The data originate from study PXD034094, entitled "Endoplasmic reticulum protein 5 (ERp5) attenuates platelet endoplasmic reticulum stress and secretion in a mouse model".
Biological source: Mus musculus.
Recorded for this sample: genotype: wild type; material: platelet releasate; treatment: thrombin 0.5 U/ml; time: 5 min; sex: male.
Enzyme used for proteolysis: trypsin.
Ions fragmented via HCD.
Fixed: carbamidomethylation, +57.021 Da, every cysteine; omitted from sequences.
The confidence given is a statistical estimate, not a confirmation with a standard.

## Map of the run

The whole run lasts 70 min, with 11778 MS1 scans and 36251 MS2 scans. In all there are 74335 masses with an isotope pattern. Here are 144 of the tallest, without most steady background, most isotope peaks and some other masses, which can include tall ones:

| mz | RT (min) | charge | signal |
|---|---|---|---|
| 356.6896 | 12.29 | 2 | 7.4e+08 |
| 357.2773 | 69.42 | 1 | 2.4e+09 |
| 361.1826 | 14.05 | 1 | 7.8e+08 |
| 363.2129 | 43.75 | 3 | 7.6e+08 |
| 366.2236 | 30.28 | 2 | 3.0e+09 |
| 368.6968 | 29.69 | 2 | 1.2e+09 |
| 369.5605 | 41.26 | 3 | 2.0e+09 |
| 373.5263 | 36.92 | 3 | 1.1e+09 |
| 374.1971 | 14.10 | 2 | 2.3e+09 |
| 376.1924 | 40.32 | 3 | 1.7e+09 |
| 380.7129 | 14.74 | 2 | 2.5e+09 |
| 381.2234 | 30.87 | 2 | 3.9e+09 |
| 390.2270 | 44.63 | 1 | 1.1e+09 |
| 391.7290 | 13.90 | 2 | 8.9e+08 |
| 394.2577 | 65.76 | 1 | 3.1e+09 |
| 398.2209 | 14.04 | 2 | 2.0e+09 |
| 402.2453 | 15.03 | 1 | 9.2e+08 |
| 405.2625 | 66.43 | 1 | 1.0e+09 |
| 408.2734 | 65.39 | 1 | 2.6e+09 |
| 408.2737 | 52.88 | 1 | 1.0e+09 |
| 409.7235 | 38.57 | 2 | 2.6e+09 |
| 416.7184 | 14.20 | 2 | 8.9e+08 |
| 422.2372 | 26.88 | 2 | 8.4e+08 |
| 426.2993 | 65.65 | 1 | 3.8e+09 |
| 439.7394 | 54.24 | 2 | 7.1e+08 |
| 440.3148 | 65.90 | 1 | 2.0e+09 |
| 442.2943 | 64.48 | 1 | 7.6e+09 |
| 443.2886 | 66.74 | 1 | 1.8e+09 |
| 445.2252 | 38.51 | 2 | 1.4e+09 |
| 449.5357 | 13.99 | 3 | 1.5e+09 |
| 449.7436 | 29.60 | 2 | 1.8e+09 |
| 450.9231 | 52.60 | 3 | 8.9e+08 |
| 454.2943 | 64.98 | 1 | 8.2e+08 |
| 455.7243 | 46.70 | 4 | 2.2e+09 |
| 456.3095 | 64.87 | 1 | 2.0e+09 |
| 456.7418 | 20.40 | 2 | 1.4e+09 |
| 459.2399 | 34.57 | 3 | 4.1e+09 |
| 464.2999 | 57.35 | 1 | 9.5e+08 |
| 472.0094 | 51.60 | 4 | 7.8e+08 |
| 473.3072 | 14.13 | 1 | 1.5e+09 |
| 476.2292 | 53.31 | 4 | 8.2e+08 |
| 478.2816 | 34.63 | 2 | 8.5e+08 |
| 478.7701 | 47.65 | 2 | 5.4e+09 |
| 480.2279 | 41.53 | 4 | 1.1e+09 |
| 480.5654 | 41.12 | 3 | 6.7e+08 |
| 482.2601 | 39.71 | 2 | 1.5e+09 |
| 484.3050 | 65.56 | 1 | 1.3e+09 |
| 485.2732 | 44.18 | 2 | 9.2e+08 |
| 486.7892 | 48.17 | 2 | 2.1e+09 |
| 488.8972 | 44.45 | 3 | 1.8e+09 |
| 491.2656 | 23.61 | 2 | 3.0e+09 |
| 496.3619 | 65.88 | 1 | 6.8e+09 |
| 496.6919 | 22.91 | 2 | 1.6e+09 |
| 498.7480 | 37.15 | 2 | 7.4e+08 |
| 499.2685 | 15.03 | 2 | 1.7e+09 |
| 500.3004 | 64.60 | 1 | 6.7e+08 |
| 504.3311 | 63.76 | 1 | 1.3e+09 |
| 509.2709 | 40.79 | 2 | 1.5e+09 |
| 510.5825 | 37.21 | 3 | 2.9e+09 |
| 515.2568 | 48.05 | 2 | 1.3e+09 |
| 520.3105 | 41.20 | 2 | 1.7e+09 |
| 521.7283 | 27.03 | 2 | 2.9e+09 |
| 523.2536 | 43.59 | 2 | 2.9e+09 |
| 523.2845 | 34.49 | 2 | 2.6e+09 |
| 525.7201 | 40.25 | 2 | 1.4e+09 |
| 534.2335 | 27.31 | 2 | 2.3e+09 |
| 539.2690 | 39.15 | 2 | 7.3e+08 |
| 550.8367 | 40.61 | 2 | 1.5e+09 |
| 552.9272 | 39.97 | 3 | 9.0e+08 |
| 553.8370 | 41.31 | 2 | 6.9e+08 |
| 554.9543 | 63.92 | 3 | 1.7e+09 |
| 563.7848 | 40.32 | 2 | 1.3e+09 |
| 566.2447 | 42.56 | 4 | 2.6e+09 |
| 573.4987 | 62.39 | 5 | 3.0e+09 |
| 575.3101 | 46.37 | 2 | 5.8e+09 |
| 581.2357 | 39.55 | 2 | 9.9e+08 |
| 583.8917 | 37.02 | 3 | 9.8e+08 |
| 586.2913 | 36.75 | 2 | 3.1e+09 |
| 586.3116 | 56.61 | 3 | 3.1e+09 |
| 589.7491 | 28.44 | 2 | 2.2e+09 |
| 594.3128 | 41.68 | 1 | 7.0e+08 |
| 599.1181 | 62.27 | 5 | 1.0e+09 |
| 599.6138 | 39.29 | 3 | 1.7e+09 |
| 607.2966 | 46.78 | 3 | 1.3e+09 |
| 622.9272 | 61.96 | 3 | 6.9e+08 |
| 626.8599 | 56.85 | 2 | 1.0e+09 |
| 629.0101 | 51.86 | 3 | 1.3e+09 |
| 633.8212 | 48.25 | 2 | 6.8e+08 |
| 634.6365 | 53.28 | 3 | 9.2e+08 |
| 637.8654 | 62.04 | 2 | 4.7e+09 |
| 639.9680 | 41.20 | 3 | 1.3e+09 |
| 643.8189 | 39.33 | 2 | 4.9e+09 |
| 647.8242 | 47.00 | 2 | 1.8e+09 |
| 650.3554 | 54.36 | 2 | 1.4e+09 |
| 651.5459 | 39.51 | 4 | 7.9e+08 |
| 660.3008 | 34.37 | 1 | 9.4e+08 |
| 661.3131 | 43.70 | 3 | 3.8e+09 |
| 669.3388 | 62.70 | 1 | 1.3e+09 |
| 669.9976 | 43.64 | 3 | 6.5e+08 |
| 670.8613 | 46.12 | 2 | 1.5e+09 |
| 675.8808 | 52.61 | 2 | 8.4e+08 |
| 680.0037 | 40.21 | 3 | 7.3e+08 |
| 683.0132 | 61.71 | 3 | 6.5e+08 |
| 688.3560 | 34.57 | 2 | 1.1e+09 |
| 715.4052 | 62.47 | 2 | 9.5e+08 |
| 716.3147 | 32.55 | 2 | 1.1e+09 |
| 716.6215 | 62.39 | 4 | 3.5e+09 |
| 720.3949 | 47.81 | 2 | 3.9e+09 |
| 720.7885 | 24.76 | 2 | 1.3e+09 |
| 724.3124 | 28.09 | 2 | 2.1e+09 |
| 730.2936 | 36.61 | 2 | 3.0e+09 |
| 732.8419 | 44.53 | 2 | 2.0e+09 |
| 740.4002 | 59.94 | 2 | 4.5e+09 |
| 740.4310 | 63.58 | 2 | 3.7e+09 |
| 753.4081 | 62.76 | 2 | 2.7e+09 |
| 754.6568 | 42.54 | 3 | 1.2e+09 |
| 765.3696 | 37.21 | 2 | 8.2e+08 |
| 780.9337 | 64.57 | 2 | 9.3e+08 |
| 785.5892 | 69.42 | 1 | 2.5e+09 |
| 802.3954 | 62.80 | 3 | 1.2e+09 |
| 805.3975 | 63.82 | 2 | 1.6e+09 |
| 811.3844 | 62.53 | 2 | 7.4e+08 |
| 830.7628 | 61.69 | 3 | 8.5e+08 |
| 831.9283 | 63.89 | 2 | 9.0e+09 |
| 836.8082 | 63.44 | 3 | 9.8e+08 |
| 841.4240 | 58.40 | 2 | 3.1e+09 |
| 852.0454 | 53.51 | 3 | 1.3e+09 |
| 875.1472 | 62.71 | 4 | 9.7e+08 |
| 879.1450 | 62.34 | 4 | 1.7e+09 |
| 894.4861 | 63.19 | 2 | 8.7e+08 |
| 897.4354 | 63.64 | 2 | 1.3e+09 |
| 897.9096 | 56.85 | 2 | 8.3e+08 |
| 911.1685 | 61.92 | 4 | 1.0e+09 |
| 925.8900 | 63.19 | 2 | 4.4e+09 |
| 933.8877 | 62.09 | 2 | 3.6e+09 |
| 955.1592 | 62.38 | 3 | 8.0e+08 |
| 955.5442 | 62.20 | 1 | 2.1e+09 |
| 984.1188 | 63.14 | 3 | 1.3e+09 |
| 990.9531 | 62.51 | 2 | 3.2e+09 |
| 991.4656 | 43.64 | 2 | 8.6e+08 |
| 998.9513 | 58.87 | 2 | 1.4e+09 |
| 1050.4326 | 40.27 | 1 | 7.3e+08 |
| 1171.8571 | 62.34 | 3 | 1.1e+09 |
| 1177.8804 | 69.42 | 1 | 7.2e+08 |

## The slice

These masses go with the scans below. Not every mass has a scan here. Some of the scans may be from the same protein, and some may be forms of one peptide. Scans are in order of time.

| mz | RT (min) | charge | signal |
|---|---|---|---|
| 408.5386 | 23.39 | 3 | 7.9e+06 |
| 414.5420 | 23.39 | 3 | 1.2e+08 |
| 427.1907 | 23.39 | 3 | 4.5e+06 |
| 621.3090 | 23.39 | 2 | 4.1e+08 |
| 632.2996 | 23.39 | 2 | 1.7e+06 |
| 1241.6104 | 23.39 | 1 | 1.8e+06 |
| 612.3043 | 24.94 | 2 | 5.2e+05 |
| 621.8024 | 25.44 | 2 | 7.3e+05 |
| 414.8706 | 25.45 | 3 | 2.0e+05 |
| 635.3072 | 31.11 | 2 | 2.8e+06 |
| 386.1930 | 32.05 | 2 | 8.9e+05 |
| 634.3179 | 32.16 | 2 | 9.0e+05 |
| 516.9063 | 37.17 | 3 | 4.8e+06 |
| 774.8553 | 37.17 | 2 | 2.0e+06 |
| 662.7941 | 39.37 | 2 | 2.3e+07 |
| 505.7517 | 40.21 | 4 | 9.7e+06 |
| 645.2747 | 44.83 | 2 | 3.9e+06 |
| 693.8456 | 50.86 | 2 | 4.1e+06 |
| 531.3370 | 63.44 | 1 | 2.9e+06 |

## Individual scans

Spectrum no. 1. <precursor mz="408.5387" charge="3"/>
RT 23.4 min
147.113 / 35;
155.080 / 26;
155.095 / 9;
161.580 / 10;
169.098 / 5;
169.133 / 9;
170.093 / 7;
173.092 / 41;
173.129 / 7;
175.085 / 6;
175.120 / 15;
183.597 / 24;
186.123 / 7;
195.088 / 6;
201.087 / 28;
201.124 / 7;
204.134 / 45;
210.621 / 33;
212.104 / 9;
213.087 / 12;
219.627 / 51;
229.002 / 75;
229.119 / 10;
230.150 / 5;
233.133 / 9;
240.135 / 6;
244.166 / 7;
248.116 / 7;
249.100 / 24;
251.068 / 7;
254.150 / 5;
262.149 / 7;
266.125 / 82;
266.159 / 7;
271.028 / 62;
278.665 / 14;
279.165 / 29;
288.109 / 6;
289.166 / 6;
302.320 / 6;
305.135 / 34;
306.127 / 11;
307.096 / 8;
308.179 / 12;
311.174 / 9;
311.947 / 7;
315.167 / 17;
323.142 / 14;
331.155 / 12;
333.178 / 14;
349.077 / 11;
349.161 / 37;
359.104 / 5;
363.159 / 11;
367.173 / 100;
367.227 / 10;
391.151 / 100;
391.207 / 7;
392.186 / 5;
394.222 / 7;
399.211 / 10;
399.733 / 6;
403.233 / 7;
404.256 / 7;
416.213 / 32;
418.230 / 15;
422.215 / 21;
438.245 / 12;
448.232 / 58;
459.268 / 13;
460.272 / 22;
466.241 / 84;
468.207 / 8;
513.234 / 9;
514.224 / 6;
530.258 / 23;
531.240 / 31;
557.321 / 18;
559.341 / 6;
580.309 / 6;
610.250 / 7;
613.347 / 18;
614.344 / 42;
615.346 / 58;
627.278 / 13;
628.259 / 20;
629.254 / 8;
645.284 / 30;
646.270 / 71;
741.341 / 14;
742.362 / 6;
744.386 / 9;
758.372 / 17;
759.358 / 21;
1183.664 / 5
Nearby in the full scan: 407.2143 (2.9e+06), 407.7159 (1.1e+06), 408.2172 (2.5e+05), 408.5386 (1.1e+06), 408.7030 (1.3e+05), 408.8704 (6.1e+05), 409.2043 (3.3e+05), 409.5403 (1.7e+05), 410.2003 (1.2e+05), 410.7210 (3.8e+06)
Candidate peptides: {"HQTVLDNT[Dehydrated]EGK": "fair, 75%", "HQTVLD[Dehydrated]NTEGK": "speculative, 10%", "other": "speculative, 15%"}
Fragment ions (top candidate): y1 147.113 | b3-H2O²⁺ 175.085 | y2-H2O 186.123 | y2 204.134 | b2-H2O 248.116 | b2-NH3 249.100 | b2 266.125 | y3-H2O 315.167 | y6²⁺ 323.142 | y3 333.178 | b3-H2O 349.161 | b3 367.173 | y4 416.213 | a4 438.245 | b4-H2O 448.232 | b4 466.241 | y5-NH3 513.234 | y5 530.258 | y6-H2O 627.278 | y6-NH3 628.259 | y6 645.284 | y7-NH3 741.341 | y7 758.372

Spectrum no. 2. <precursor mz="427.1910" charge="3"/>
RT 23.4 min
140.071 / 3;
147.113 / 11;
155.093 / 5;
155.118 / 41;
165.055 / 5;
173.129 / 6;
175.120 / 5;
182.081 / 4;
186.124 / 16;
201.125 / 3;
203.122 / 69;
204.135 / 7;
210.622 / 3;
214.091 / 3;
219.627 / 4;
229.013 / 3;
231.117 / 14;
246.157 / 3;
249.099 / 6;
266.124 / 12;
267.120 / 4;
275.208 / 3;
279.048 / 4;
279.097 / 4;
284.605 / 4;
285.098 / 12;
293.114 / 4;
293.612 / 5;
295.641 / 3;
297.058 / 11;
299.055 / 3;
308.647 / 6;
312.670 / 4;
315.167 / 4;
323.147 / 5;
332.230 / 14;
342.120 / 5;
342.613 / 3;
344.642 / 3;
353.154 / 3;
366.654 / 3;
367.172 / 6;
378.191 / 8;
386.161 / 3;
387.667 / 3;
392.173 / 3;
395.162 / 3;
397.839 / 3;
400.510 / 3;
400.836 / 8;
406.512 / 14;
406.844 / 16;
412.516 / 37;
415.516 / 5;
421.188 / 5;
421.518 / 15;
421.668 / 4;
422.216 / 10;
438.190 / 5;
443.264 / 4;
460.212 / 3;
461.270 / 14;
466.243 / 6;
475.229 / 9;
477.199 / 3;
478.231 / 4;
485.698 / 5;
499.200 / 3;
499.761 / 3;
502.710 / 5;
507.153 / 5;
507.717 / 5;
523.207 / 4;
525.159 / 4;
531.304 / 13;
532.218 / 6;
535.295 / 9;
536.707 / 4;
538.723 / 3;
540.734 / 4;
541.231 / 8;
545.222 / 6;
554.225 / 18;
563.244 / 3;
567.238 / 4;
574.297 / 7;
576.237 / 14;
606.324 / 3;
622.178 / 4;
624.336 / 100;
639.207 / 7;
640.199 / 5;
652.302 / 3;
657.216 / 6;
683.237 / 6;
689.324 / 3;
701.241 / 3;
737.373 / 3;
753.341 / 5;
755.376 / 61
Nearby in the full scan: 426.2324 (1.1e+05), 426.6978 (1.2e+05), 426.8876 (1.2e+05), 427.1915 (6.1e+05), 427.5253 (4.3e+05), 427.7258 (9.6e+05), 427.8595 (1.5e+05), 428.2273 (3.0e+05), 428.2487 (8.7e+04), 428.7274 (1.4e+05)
Candidate peptides: {"HQTVLDNTEGK, carrying a calcium ion in place of two protons (+37.947 Da) at an undetermined site": "tentative, 40%", "other": "tentative, 60%"}
Fragment ions: y1 147.113 | y2-H2O 186.124 | y2 204.135 | b2-NH3 249.099 | b2 266.124 | y3-H2O 315.167 | y6-H2O²⁺ 342.120 | y6-NH3²⁺ 342.613 | b6²⁺ 366.654 | b3 367.172 | precursor-H2O³⁺ 421.188 | precursor-NH3³⁺ 421.518 | b4 466.243 | b9²⁺ 538.723 | y10-NH3²⁺ 563.244 | b10²⁺ 567.238 | y6-H2O 683.237 | y6 701.241

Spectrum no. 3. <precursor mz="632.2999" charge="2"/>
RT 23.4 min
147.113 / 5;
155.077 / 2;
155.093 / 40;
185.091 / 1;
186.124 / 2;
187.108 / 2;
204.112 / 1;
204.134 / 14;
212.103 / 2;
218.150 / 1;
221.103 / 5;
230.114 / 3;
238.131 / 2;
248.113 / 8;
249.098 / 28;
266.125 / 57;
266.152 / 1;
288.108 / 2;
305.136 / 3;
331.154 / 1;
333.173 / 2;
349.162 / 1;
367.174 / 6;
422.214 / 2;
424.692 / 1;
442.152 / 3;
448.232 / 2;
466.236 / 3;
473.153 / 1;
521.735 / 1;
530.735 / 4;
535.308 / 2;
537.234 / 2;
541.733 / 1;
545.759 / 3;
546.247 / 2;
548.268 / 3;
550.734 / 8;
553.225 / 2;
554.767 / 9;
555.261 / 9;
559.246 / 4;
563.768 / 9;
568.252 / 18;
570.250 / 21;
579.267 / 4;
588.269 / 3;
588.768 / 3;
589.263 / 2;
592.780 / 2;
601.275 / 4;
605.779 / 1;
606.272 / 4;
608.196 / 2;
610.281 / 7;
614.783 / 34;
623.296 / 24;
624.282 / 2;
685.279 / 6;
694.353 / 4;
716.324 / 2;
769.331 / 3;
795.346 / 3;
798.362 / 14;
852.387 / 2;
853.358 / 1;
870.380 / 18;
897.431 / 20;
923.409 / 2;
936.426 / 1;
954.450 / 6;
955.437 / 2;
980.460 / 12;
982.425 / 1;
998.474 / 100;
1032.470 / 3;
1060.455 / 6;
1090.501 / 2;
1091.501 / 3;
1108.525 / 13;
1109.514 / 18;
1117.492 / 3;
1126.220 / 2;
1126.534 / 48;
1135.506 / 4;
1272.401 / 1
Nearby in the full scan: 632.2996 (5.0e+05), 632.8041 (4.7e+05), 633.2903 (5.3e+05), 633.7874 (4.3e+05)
Candidate peptides: {"HQTVLDNTEGK with a sodium ion in place of a proton (+21.982 Da); the site is not settled": "good, 90%"}
Fragment ions: y1 147.113 | y2-H2O 186.124 | y2-NH3 187.108 | y2 204.134 | internal QT-H2O 212.103 | internal QT 230.114 | a2 238.131 | b2-H2O 248.113 | b2-NH3 249.098 | b2 266.125 | y3 333.173 | b3-H2O 349.162 | b3 367.174 | b4-H2O 448.232 | b4 466.236 | b9-H2O²⁺ 521.735 | b9²⁺ 530.735 | y5 548.268 | b10-NH3²⁺ 550.734 | y10-H2O²⁺ 554.767 | y10-NH3²⁺ 555.261 | b10²⁺ 559.246 | y10²⁺ 563.768 | precursor-H2O²⁺ 623.296 | y6 685.279 | b6 716.324 | y7 798.362 | y8 897.431 | y9-H2O 980.460 | y9 998.474 | a9 1032.470 | b9 1060.455 | y10-H2O 1108.525 | y10-NH3 1109.514 | b10 1117.492 | y10 1126.534

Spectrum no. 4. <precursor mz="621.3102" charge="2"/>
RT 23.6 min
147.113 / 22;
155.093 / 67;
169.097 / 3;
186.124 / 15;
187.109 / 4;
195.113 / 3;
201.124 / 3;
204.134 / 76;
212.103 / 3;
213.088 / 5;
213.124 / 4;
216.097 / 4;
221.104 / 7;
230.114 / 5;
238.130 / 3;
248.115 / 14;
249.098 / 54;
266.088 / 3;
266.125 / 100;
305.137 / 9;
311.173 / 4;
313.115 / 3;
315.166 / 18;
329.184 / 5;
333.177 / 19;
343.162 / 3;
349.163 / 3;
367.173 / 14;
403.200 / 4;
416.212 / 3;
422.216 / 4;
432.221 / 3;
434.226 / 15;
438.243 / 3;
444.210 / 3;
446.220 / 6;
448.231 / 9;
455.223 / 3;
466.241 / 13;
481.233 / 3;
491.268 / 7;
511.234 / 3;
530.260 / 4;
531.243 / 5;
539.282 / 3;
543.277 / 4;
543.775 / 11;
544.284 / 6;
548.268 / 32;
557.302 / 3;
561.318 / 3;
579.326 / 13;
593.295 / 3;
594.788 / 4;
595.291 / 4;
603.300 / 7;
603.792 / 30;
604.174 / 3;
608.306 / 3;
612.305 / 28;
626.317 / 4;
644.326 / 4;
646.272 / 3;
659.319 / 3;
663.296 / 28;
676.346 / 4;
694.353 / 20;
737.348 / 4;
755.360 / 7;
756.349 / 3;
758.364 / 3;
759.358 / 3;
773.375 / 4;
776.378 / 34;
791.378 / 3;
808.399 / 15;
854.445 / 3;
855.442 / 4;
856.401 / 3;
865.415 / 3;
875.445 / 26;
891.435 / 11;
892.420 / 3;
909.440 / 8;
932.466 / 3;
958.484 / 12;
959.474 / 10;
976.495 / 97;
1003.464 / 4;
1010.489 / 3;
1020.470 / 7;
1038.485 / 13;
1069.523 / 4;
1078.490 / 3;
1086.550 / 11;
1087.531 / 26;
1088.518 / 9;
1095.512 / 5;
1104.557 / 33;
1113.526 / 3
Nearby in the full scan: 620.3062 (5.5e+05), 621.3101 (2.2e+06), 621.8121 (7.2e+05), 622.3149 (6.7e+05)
Relative to scan 3, this peptide measures about 21.98 Da lighter. Shared peaks include scan 3's b2, b3, b4, y1, y2, y3 and y5. Shifted by that mass: that scan's b6 to 694.353, b9 to 1038.485, b10 to 1095.512, y6 to 663.296, y7 to 776.378.
Candidate peptides: {"HQTVLDNTEGK": "firm, 99%"}
Fragment ions: y1 147.113 | y2-H2O 186.124 | y2-NH3 187.109 | internal TV 201.124 | y2 204.134 | internal QT-H2O 212.103 | internal NT 216.097 | internal QT 230.114 | a2 238.130 | b2-H2O 248.115 | b2-NH3 249.098 | b2 266.125 | internal QTV-H2O 311.173 | y3-H2O 315.166 | internal QTV 329.184 | y3 333.177 | internal LDN 343.162 | b3-H2O 349.163 | b3 367.173 | y4-H2O 416.212 | y4 434.226 | internal LDNT 444.210 | b8-H2O²⁺ 446.220 | b4-H2O 448.231 | b8²⁺ 455.223 | b4 466.241 | b9-NH3²⁺ 511.234 | y5-H2O 530.260 | y5-NH3 531.243 | y10-H2O²⁺ 543.775 | y5 548.268 | b5-H2O 561.318 | b5 579.326 | precursor-H2O²⁺ 612.305 | y6-NH3 646.272 | y6 663.296 | b6-H2O 676.346 | b6 694.353 | y7-H2O 758.364 | y7-NH3 759.358 | y7 776.378 | b7 808.399 | y8 875.445 | b8-H2O 891.435 | b8-NH3 892.420 | b8 909.440 | y9-H2O 958.484 | y9-NH3 959.474 | y9 976.495 | a9 1010.489 | b9-H2O 1020.470 | b9 1038.485 | b10-NH3 1078.490 | y10-H2O 1086.550 | y10-NH3 1087.531 | b10 1095.512 | y10 1104.557

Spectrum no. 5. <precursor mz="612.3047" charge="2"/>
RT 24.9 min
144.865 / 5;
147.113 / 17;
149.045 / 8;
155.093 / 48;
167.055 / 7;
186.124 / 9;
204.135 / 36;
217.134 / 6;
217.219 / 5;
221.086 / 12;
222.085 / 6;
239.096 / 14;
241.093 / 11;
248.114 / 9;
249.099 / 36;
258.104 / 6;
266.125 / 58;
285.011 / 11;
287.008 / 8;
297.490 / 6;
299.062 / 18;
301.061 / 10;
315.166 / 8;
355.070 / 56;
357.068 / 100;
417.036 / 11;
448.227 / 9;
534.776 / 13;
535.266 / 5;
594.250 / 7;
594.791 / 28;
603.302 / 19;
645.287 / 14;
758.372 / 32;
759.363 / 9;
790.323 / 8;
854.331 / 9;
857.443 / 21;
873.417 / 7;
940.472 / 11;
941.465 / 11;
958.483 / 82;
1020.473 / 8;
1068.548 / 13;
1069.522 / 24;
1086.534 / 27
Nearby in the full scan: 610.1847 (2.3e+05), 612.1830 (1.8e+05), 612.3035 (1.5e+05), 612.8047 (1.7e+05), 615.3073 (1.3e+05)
Candidate peptides: {"HQTVLD[Dehydrated]NTEGK": "tentative, 40%", "HQTVLDNT[Dehydrated]EGK": "speculative, 35%", "HQTVLDNTE[Dehydrated]GK": "speculative, 15%"}
Fragment ions (top candidate): y1 147.113 | y2-H2O 186.124 | y2 204.135 | b2-H2O 248.114 | b2-NH3 249.099 | b2 266.125 | y3-H2O 315.166 | b4-H2O 448.227 | y10-H2O²⁺ 534.776 | y10-NH3²⁺ 535.266 | precursor-H2O²⁺ 603.302 | y6 645.287 | y7 758.372 | y8 857.443 | b8-H2O 873.417 | y9-H2O 940.472 | y9-NH3 941.465 | y9 958.483 | b9 1020.473 | y10-H2O 1068.548 | y10-NH3 1069.522 | y10 1086.534

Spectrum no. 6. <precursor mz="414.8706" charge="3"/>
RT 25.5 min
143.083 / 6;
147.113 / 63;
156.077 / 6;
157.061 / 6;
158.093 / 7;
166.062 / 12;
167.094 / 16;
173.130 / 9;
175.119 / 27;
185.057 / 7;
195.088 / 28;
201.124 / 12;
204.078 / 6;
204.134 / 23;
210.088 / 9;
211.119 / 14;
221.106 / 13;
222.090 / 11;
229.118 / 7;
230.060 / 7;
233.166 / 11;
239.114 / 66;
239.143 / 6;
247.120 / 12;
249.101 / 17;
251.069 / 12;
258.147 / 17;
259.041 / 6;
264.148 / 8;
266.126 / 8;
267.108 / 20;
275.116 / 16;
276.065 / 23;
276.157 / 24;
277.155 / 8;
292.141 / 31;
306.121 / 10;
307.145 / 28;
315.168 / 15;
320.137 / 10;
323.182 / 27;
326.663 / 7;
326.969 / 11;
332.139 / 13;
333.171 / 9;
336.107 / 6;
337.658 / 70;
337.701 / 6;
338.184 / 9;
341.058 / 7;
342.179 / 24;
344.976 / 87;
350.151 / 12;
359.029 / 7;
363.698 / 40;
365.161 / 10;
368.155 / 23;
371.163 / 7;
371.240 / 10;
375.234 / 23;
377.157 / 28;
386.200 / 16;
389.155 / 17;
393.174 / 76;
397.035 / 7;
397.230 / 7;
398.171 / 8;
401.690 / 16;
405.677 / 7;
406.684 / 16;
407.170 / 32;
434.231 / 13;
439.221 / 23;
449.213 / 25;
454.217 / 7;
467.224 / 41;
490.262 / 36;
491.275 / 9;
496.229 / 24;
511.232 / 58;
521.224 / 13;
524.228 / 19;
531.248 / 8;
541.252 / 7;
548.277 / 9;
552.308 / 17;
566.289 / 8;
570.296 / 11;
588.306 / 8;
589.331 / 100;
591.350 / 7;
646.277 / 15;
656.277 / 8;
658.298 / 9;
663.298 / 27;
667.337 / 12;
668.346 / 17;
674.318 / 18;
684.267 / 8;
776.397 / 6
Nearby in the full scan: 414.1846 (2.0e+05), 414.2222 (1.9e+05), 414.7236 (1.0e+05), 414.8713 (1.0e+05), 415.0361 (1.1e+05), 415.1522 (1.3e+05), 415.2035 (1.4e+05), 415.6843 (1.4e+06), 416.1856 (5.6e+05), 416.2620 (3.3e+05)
Against scan 4, the neutral mass is about 0.98 Da heavier. Recurring here: that scan's y1, y2, y3, y4, y5 and y6. Moved by the same mass: scan 4's b2 to 267.108, b3 to 368.155, b4 to 467.224.
Candidate peptides: {"HQ[Deamidated]TVLDNTEGK": "firm, 98%"}
Fragment ions: y1 147.113 | y3²⁺ 167.094 | y2 204.134 | a2 239.114 | b2-H2O 249.101 | y5-NH3²⁺ 266.126 | b2 267.108 | y3-H2O 315.168 | y3 333.171 | b3-H2O 350.151 | b3 368.155 | y4 434.231 | b4-H2O 449.213 | b4 467.224 | b9-H2O²⁺ 511.232 | y5-NH3 531.248 | y5 548.277 | y6-NH3 646.277 | y6 663.298

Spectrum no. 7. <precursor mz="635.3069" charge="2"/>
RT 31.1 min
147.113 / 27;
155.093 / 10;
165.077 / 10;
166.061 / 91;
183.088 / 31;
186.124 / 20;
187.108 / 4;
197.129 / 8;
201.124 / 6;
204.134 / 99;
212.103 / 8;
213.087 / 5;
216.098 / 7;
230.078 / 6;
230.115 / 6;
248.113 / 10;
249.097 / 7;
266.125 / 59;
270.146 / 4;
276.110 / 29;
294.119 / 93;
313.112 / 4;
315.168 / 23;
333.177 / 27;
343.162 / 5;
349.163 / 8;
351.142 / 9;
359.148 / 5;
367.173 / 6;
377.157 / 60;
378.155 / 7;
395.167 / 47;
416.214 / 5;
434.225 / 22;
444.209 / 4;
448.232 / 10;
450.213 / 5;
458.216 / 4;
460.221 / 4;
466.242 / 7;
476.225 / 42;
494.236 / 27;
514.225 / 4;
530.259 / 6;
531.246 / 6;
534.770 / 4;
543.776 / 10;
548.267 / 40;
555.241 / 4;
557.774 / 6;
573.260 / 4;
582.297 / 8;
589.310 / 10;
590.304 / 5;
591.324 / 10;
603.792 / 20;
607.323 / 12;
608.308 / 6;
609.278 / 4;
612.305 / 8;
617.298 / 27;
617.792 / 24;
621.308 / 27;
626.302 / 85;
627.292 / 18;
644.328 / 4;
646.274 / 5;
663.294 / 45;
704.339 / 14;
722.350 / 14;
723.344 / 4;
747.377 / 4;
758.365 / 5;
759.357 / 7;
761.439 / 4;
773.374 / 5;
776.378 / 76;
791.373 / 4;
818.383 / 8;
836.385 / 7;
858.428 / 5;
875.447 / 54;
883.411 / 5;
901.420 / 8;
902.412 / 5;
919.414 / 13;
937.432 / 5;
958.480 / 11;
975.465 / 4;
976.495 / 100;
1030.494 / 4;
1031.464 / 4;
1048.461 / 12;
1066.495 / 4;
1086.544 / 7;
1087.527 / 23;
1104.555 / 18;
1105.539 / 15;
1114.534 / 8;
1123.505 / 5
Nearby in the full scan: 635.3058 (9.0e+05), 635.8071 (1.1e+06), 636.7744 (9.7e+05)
Relative to scan 4, this peptide measures about 27.99 Da heavier. Shared peaks include scan 4's y3, y4, y5, y6, y7, y8, y9 and y10. Shifted by that mass: that scan's b2 to 294.119, b3 to 395.167, b4 to 494.236, b5 to 607.323, b6 to 722.350.
Candidate peptides: {"[Formyl]-HQTVLDNTEGK": "good, 90%"}
Fragment ions: y1 147.113 | b1 166.061 | y2-H2O 186.124 | y2-NH3 187.108 | internal TV 201.124 | y2 204.134 | internal QT-H2O 212.103 | internal NT 216.098 | internal DN 230.078 | internal QT 230.115 | a2 266.125 | b2-H2O 276.110 | b2 294.119 | y3-H2O 315.168 | y3 333.177 | internal LDN 343.162 | a3 367.173 | b3-H2O 377.157 | b3 395.167 | y4-H2O 416.214 | y4 434.225 | internal LDNT 444.209 | b8-H2O²⁺ 460.221 | a4 466.242 | b4-H2O 476.225 | b4 494.236 | y5-H2O 530.259 | y5-NH3 531.246 | y10-H2O²⁺ 543.776 | y5 548.267 | b5-H2O 589.310 | b5 607.323 | precursor-H2O²⁺ 626.302 | y6-NH3 646.274 | y6 663.294 | b6-H2O 704.339 | b6 722.350 | y7-H2O 758.365 | y7-NH3 759.357 | y7 776.378 | b7-H2O 818.383 | b7 836.385 | y8-NH3 858.428 | y8 875.447 | b8 937.432 | y9-H2O 958.480 | y9 976.495 | b9-H2O 1048.461 | y10-H2O 1086.544 | y10-NH3 1087.527 | y10 1104.555 | b10 1123.505

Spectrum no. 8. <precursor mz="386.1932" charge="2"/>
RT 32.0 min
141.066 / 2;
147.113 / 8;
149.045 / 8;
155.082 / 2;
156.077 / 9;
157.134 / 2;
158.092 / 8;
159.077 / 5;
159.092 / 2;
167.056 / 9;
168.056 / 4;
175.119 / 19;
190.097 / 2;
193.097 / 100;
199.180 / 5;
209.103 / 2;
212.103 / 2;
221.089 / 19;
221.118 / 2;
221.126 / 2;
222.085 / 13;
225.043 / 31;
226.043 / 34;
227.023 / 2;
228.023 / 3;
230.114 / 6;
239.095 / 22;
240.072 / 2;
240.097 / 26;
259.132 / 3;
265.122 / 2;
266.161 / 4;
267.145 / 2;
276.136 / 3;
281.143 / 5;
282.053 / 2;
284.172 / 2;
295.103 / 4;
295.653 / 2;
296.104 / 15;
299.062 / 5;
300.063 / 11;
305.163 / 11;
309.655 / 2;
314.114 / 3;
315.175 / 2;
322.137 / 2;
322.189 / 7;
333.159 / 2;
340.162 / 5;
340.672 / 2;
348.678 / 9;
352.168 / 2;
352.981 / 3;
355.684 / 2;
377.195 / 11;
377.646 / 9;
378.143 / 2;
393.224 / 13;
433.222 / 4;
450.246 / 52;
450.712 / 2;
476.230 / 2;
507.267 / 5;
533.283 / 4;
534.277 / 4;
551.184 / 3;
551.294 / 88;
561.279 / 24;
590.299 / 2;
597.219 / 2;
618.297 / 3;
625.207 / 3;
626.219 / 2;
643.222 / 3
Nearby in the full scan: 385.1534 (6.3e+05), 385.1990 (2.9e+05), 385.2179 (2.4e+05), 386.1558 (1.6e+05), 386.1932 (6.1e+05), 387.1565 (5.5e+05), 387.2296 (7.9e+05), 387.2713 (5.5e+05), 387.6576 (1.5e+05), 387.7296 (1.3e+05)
Candidate peptides: {"GYTGAFR": "firm, 99%"}
Fragment ions: internal TG-H2O 141.066 | y1-NH3 158.092 | internal TG 159.077 | y1 175.119 | a2 193.097 | internal TGA-H2O 212.103 | internal TGA 230.114 | y5-H2O²⁺ 267.145 | internal GAF 276.136 | y2-NH3 305.163 | b3 322.137 | y2 322.189 | y6-H2O²⁺ 348.678 | y3 393.224 | y4-NH3 433.222 | y4 450.246 | y5-H2O 533.283 | y5 551.294

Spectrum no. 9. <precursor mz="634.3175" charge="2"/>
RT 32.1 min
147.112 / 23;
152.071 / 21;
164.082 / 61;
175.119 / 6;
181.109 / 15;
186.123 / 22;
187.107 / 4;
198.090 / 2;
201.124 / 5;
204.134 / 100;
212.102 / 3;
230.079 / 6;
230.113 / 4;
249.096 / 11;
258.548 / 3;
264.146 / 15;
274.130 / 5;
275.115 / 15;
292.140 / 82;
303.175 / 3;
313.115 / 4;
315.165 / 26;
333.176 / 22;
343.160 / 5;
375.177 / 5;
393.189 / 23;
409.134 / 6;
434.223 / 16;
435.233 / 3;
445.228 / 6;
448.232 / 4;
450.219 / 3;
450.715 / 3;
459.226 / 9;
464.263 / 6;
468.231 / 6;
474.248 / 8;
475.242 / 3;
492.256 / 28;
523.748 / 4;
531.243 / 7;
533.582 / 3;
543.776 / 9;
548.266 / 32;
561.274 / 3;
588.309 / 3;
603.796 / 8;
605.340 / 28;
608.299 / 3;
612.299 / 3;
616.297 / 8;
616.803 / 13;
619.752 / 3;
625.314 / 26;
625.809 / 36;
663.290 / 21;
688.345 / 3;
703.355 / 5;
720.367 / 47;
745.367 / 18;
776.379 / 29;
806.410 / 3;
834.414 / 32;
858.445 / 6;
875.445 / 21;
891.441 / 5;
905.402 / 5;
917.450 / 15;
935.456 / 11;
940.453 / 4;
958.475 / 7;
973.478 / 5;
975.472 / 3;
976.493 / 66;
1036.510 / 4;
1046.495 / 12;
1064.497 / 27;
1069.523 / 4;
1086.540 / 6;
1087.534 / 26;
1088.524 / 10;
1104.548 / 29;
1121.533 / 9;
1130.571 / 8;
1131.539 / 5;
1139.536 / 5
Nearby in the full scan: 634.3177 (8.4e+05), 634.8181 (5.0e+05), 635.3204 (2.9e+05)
Relative to scan 4, the neutral mass is about 26.01 Da heavier. Recurring here: scan 4's y3, y4, y5, y6, y7, y8, y9 and y10. Shifted by that mass: that scan's b2 to 292.140, b3 to 393.189, b4 to 492.256, b5 to 605.340, b6 to 720.367.
Candidate peptides: {"[Delta:H(2)C(2)]-HQTVLDNTEGK": "fair, 75%", "other": "speculative, 25%"}
Fragment ions: y1 147.112 | b1 164.082 | y2-H2O 186.123 | y2-NH3 187.107 | internal TV 201.124 | y2 204.134 | internal QT-H2O 212.102 | internal DN 230.079 | internal QT 230.113 | a2 264.146 | b2-H2O 274.130 | b2-NH3 275.115 | b2 292.140 | b5²⁺ 303.175 | y3-H2O 315.165 | y3 333.176 | internal LDN 343.160 | b3-H2O 375.177 | b3 393.189 | y4 434.223 | b8-H2O²⁺ 459.226 | a4 464.263 | b8²⁺ 468.231 | b4-H2O 474.248 | b4 492.256 | b9-H2O²⁺ 523.748 | y5-NH3 531.243 | y10-H2O²⁺ 543.776 | y5 548.266 | b5-NH3 588.309 | b5 605.340 | precursor-H2O²⁺ 625.314 | precursor-NH3²⁺ 625.809 | y6 663.290 | b6 720.367 | y7 776.379 | a7 806.410 | b7 834.414 | y8 875.445 | b8-H2O 917.450 | b8 935.456 | y9-H2O 958.475 | y9 976.493 | a9 1036.510 | b9-H2O 1046.495 | b9 1064.497 | y10-H2O 1086.540 | y10-NH3 1087.534 | y10 1104.548 | b10 1121.533

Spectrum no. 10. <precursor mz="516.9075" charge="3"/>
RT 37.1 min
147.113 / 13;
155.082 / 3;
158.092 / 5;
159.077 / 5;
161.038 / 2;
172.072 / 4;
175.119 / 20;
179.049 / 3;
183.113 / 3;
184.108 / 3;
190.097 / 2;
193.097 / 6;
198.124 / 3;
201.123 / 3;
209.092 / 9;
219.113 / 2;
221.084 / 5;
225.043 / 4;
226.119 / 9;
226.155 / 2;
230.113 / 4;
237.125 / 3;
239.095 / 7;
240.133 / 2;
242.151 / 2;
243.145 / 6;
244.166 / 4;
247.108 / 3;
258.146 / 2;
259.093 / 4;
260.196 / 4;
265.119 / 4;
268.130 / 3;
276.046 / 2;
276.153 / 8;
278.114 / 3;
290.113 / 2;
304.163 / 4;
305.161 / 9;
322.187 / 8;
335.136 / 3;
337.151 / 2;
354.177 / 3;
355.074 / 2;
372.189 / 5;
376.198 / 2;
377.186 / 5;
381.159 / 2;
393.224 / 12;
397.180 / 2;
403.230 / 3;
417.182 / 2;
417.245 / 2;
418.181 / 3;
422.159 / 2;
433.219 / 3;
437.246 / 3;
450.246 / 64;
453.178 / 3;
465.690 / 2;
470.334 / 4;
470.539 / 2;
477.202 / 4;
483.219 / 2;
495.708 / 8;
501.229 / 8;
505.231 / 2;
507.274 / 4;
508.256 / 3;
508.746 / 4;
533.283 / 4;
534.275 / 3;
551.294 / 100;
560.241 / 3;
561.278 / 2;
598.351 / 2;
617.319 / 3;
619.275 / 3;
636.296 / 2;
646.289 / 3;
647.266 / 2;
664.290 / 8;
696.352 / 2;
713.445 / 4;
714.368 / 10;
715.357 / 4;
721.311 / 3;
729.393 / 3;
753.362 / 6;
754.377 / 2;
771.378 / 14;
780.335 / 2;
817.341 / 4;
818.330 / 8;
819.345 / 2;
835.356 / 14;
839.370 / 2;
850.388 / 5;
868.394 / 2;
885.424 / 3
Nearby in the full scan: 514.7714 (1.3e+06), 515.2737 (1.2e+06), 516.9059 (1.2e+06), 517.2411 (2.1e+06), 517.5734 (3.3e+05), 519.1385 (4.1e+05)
Compared with scan 8, this peptide measures about 777.33 Da heavier. The peaks in common include that scan's y1, y2, y3, y4 and y5.
Candidate peptides: {"NKEEYNGYTGAFR": "firm, 99%"}
Fragment ions: y1-NH3 158.092 | internal TG 159.077 | internal NG 172.072 | y1 175.119 | internal AF 219.113 | b2-NH3 226.119 | internal TGA 230.113 | internal YT-CO 237.125 | internal KE-H2O 240.133 | b2 243.145 | internal YT-H2O 247.108 | internal KE 258.146 | internal EE 259.093 | internal YT 265.119 | y5²⁺ 276.153 | internal YN 278.114 | y2-NH3 305.161 | y2 322.187 | internal YNG 335.136 | b3-H2O 354.177 | b3 372.189 | y3-NH3 376.198 | y7-H2O²⁺ 377.186 | b6-NH3²⁺ 381.159 | y3 393.224 | b7²⁺ 418.181 | y4-NH3 433.219 | y4 450.246 | b4-H2O 483.219 | b4 501.229 | y5-H2O 533.283 | y5 551.294 | a5 636.296 | b5-H2O 646.289 | b5-NH3 647.266 | b5 664.290 | y6-H2O 696.352 | y7-H2O 753.362 | y7 771.378 | b7-H2O 817.341 | b7-NH3 818.330 | b7 835.356 | y8-NH3 868.394 | y8 885.424

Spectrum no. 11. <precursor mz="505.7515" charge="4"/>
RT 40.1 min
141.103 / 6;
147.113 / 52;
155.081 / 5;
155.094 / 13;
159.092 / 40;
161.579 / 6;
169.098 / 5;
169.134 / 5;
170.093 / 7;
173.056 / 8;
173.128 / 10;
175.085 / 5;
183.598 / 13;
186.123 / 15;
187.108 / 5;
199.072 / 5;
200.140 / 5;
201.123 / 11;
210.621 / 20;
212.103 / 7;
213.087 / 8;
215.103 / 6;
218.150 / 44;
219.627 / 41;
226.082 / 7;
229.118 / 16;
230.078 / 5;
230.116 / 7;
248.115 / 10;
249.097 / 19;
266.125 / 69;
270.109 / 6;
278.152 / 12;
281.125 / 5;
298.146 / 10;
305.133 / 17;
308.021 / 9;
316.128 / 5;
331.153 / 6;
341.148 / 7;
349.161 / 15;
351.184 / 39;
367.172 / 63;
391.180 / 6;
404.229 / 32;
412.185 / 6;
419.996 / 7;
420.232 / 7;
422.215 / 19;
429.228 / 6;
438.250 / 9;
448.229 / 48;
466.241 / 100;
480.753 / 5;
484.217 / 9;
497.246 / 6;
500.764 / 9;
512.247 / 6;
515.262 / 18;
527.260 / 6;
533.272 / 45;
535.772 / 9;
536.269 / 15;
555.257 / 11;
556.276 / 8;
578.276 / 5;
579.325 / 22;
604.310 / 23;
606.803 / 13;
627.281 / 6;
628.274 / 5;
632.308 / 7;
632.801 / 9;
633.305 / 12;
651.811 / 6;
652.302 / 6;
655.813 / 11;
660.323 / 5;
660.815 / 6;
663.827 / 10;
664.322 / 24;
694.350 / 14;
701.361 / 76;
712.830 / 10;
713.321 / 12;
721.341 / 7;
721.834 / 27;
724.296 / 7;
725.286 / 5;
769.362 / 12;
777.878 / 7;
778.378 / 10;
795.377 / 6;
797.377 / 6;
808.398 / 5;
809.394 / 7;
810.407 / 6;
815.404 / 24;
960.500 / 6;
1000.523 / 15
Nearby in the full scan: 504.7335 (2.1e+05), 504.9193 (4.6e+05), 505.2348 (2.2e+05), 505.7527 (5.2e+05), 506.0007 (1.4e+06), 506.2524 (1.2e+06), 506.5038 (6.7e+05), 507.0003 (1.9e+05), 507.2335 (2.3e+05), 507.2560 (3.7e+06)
Relative to scan 4, the neutral mass is about 778.37 Da heavier. The peaks in common include scan 4's b2, b3, b4, b5, b6, b7 and y1.
Candidate peptides: {"HQTVLDNTE[Dehydrated]GKNPAEWAK": "fair, 70%", "HQTVLDNT[Dehydrated]EGKNPAEWAK": "speculative, 20%"}
Fragment ions (top candidate): internal PA-CO 141.103 | y1 147.113 | immonium W 159.092 | internal PA 169.098 | b3-H2O²⁺ 175.085 | internal GK 186.123 | y2-H2O 200.140 | y2-NH3 201.123 | internal NP 212.103 | internal TE[Dehydrated] 213.087 | y2 218.150 | internal LD 229.118 | internal DN 230.078 | b2-H2O 248.115 | b2-NH3 249.097 | b2 266.125 | internal TE[Dehydrated]G 270.109 | internal EW 316.128 | b3-H2O 349.161 | y6²⁺ 351.184 | b3 367.172 | y3 404.229 | internal NPAE 412.185 | b4-H2O 448.229 | b4 466.241 | internal PAEW 484.217 | y9²⁺ 500.764 | y4-H2O 515.262 | y4 533.272 | internal PAEWA 555.257 | y10²⁺ 556.276 | b5 579.325 | y5 604.310 | y11²⁺ 606.803 | b12-NH3²⁺ 651.811 | b12²⁺ 660.323 | y12²⁺ 663.827 | b6 694.350 | y6 701.361 | y13-NH3²⁺ 712.830 | y13²⁺ 721.341 | y14-NH3²⁺ 769.362 | y14²⁺ 777.878 | y14²⁺ isotope 778.378 | b7 808.398 | y7 815.404 | y9 1000.523

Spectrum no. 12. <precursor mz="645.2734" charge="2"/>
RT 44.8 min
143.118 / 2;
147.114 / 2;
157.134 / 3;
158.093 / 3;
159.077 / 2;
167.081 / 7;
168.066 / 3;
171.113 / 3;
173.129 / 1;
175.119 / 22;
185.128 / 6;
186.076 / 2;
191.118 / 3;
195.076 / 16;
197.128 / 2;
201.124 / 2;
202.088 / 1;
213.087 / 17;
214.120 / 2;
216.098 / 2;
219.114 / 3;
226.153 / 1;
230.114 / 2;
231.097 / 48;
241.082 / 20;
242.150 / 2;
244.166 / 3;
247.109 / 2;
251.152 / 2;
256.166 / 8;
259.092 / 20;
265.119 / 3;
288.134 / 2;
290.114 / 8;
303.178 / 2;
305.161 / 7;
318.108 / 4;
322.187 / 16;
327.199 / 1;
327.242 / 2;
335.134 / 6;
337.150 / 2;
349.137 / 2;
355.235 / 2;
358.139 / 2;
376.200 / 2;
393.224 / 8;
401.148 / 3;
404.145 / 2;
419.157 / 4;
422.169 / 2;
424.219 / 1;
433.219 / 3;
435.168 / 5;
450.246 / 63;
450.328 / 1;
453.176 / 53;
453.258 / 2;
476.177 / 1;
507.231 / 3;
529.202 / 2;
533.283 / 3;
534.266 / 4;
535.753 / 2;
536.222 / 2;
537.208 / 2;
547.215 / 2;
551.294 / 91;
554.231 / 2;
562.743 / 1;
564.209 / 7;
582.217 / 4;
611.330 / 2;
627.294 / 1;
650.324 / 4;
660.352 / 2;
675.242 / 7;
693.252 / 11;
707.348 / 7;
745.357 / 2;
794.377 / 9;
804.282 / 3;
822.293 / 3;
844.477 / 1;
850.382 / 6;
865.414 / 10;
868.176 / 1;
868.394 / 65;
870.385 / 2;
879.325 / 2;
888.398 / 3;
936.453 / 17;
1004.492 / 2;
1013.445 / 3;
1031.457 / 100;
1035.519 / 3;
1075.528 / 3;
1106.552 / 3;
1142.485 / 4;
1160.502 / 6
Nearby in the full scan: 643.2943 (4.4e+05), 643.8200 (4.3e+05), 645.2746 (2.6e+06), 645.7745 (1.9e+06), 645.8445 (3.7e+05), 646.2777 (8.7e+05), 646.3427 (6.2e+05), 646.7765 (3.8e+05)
Against scan 10, the neutral mass is about 259.17 Da lighter. Shared peaks include that scan's y1, y2, y3, y4 and y5.
Candidate peptides: {"EEYN[Ammonia-loss]GYTGAFR": "fair, 70%", "other": "speculative, 30%"}
Fragment ions: y1-NH3 158.093 | internal TG 159.077 | y1 175.119 | internal AF-CO 191.118 | internal AF 219.114 | internal TGA 230.114 | a2 231.097 | b2-H2O 241.082 | internal YT-H2O 247.109 | b2 259.092 | internal YT 265.119 | y2-NH3 305.161 | internal YN[Ammonia-loss]G 318.108 | y2 322.187 | y3-NH3 376.200 | y3 393.224 | b3-H2O 404.145 | internal N[Ammonia-loss]GYT 419.157 | y4-NH3 433.219 | y4 450.246 | y9-H2O²⁺ 507.231 | y5-H2O 533.283 | y5-NH3 534.266 | y5 551.294 | b7-H2O 822.293 | y8-H2O 850.382 | y8 868.394 | y9-H2O 1013.445 | y9 1031.457 | y10-H2O 1142.485 | y10 1160.502

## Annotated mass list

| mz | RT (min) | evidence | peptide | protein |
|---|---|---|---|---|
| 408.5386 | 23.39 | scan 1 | HQTVLDNT[Dehydrated]EGK (site uncertain) | Tf |
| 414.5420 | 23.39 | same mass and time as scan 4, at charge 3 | HQTVLDNTEGK | Tf |
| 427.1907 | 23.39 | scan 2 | HQTVLDNTEGK with a calcium ion in place of two protons (+37.947 Da); the site is not settled (only a guess) | Tf, if the peptide is right |
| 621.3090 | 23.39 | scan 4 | HQTVLDNTEGK | Tf |
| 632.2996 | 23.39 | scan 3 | HQTVLDNTEGK + a sodium ion in place of a proton (+21.982 Da) (site open) | Tf |
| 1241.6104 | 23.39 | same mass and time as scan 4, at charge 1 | HQTVLDNTEGK | Tf |
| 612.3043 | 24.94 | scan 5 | HQTVLD[Dehydrated]NTEGK (site uncertain) | Tf |
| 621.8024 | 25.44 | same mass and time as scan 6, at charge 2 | HQ[Deamidated]TVLDNTEGK | Tf |
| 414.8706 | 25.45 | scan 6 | HQ[Deamidated]TVLDNTEGK | Tf |
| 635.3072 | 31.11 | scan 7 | [Formyl]-HQTVLDNTEGK | Tf |
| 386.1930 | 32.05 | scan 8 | GYTGAFR | Tf |
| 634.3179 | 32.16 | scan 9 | [Delta:H(2)C(2)]-HQTVLDNTEGK (uncertain) | Tf, if the peptide is right |
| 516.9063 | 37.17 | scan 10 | NKEEYNGYTGAFR | Tf |
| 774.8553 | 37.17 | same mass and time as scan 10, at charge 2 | NKEEYNGYTGAFR | Tf |
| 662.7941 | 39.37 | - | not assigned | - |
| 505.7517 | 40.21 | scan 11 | HQTVLDNTE[Dehydrated]GKNPAEWAK (site uncertain) | Tf |
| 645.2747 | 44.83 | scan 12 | EEYN[Ammonia-loss]GYTGAFR (uncertain) | Tf, if the peptide is right |
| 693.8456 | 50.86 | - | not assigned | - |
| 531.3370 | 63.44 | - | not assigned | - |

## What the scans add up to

- Scans 1, 3, 4, 5, 6, 7, 8, 10 and 11: 4 peptides of Serotransferrin (Tf, Q921I1). These scans cover residues 530-542 and 555-572 of its 697 residues. Scans 2, 9 and 12 may belong here too.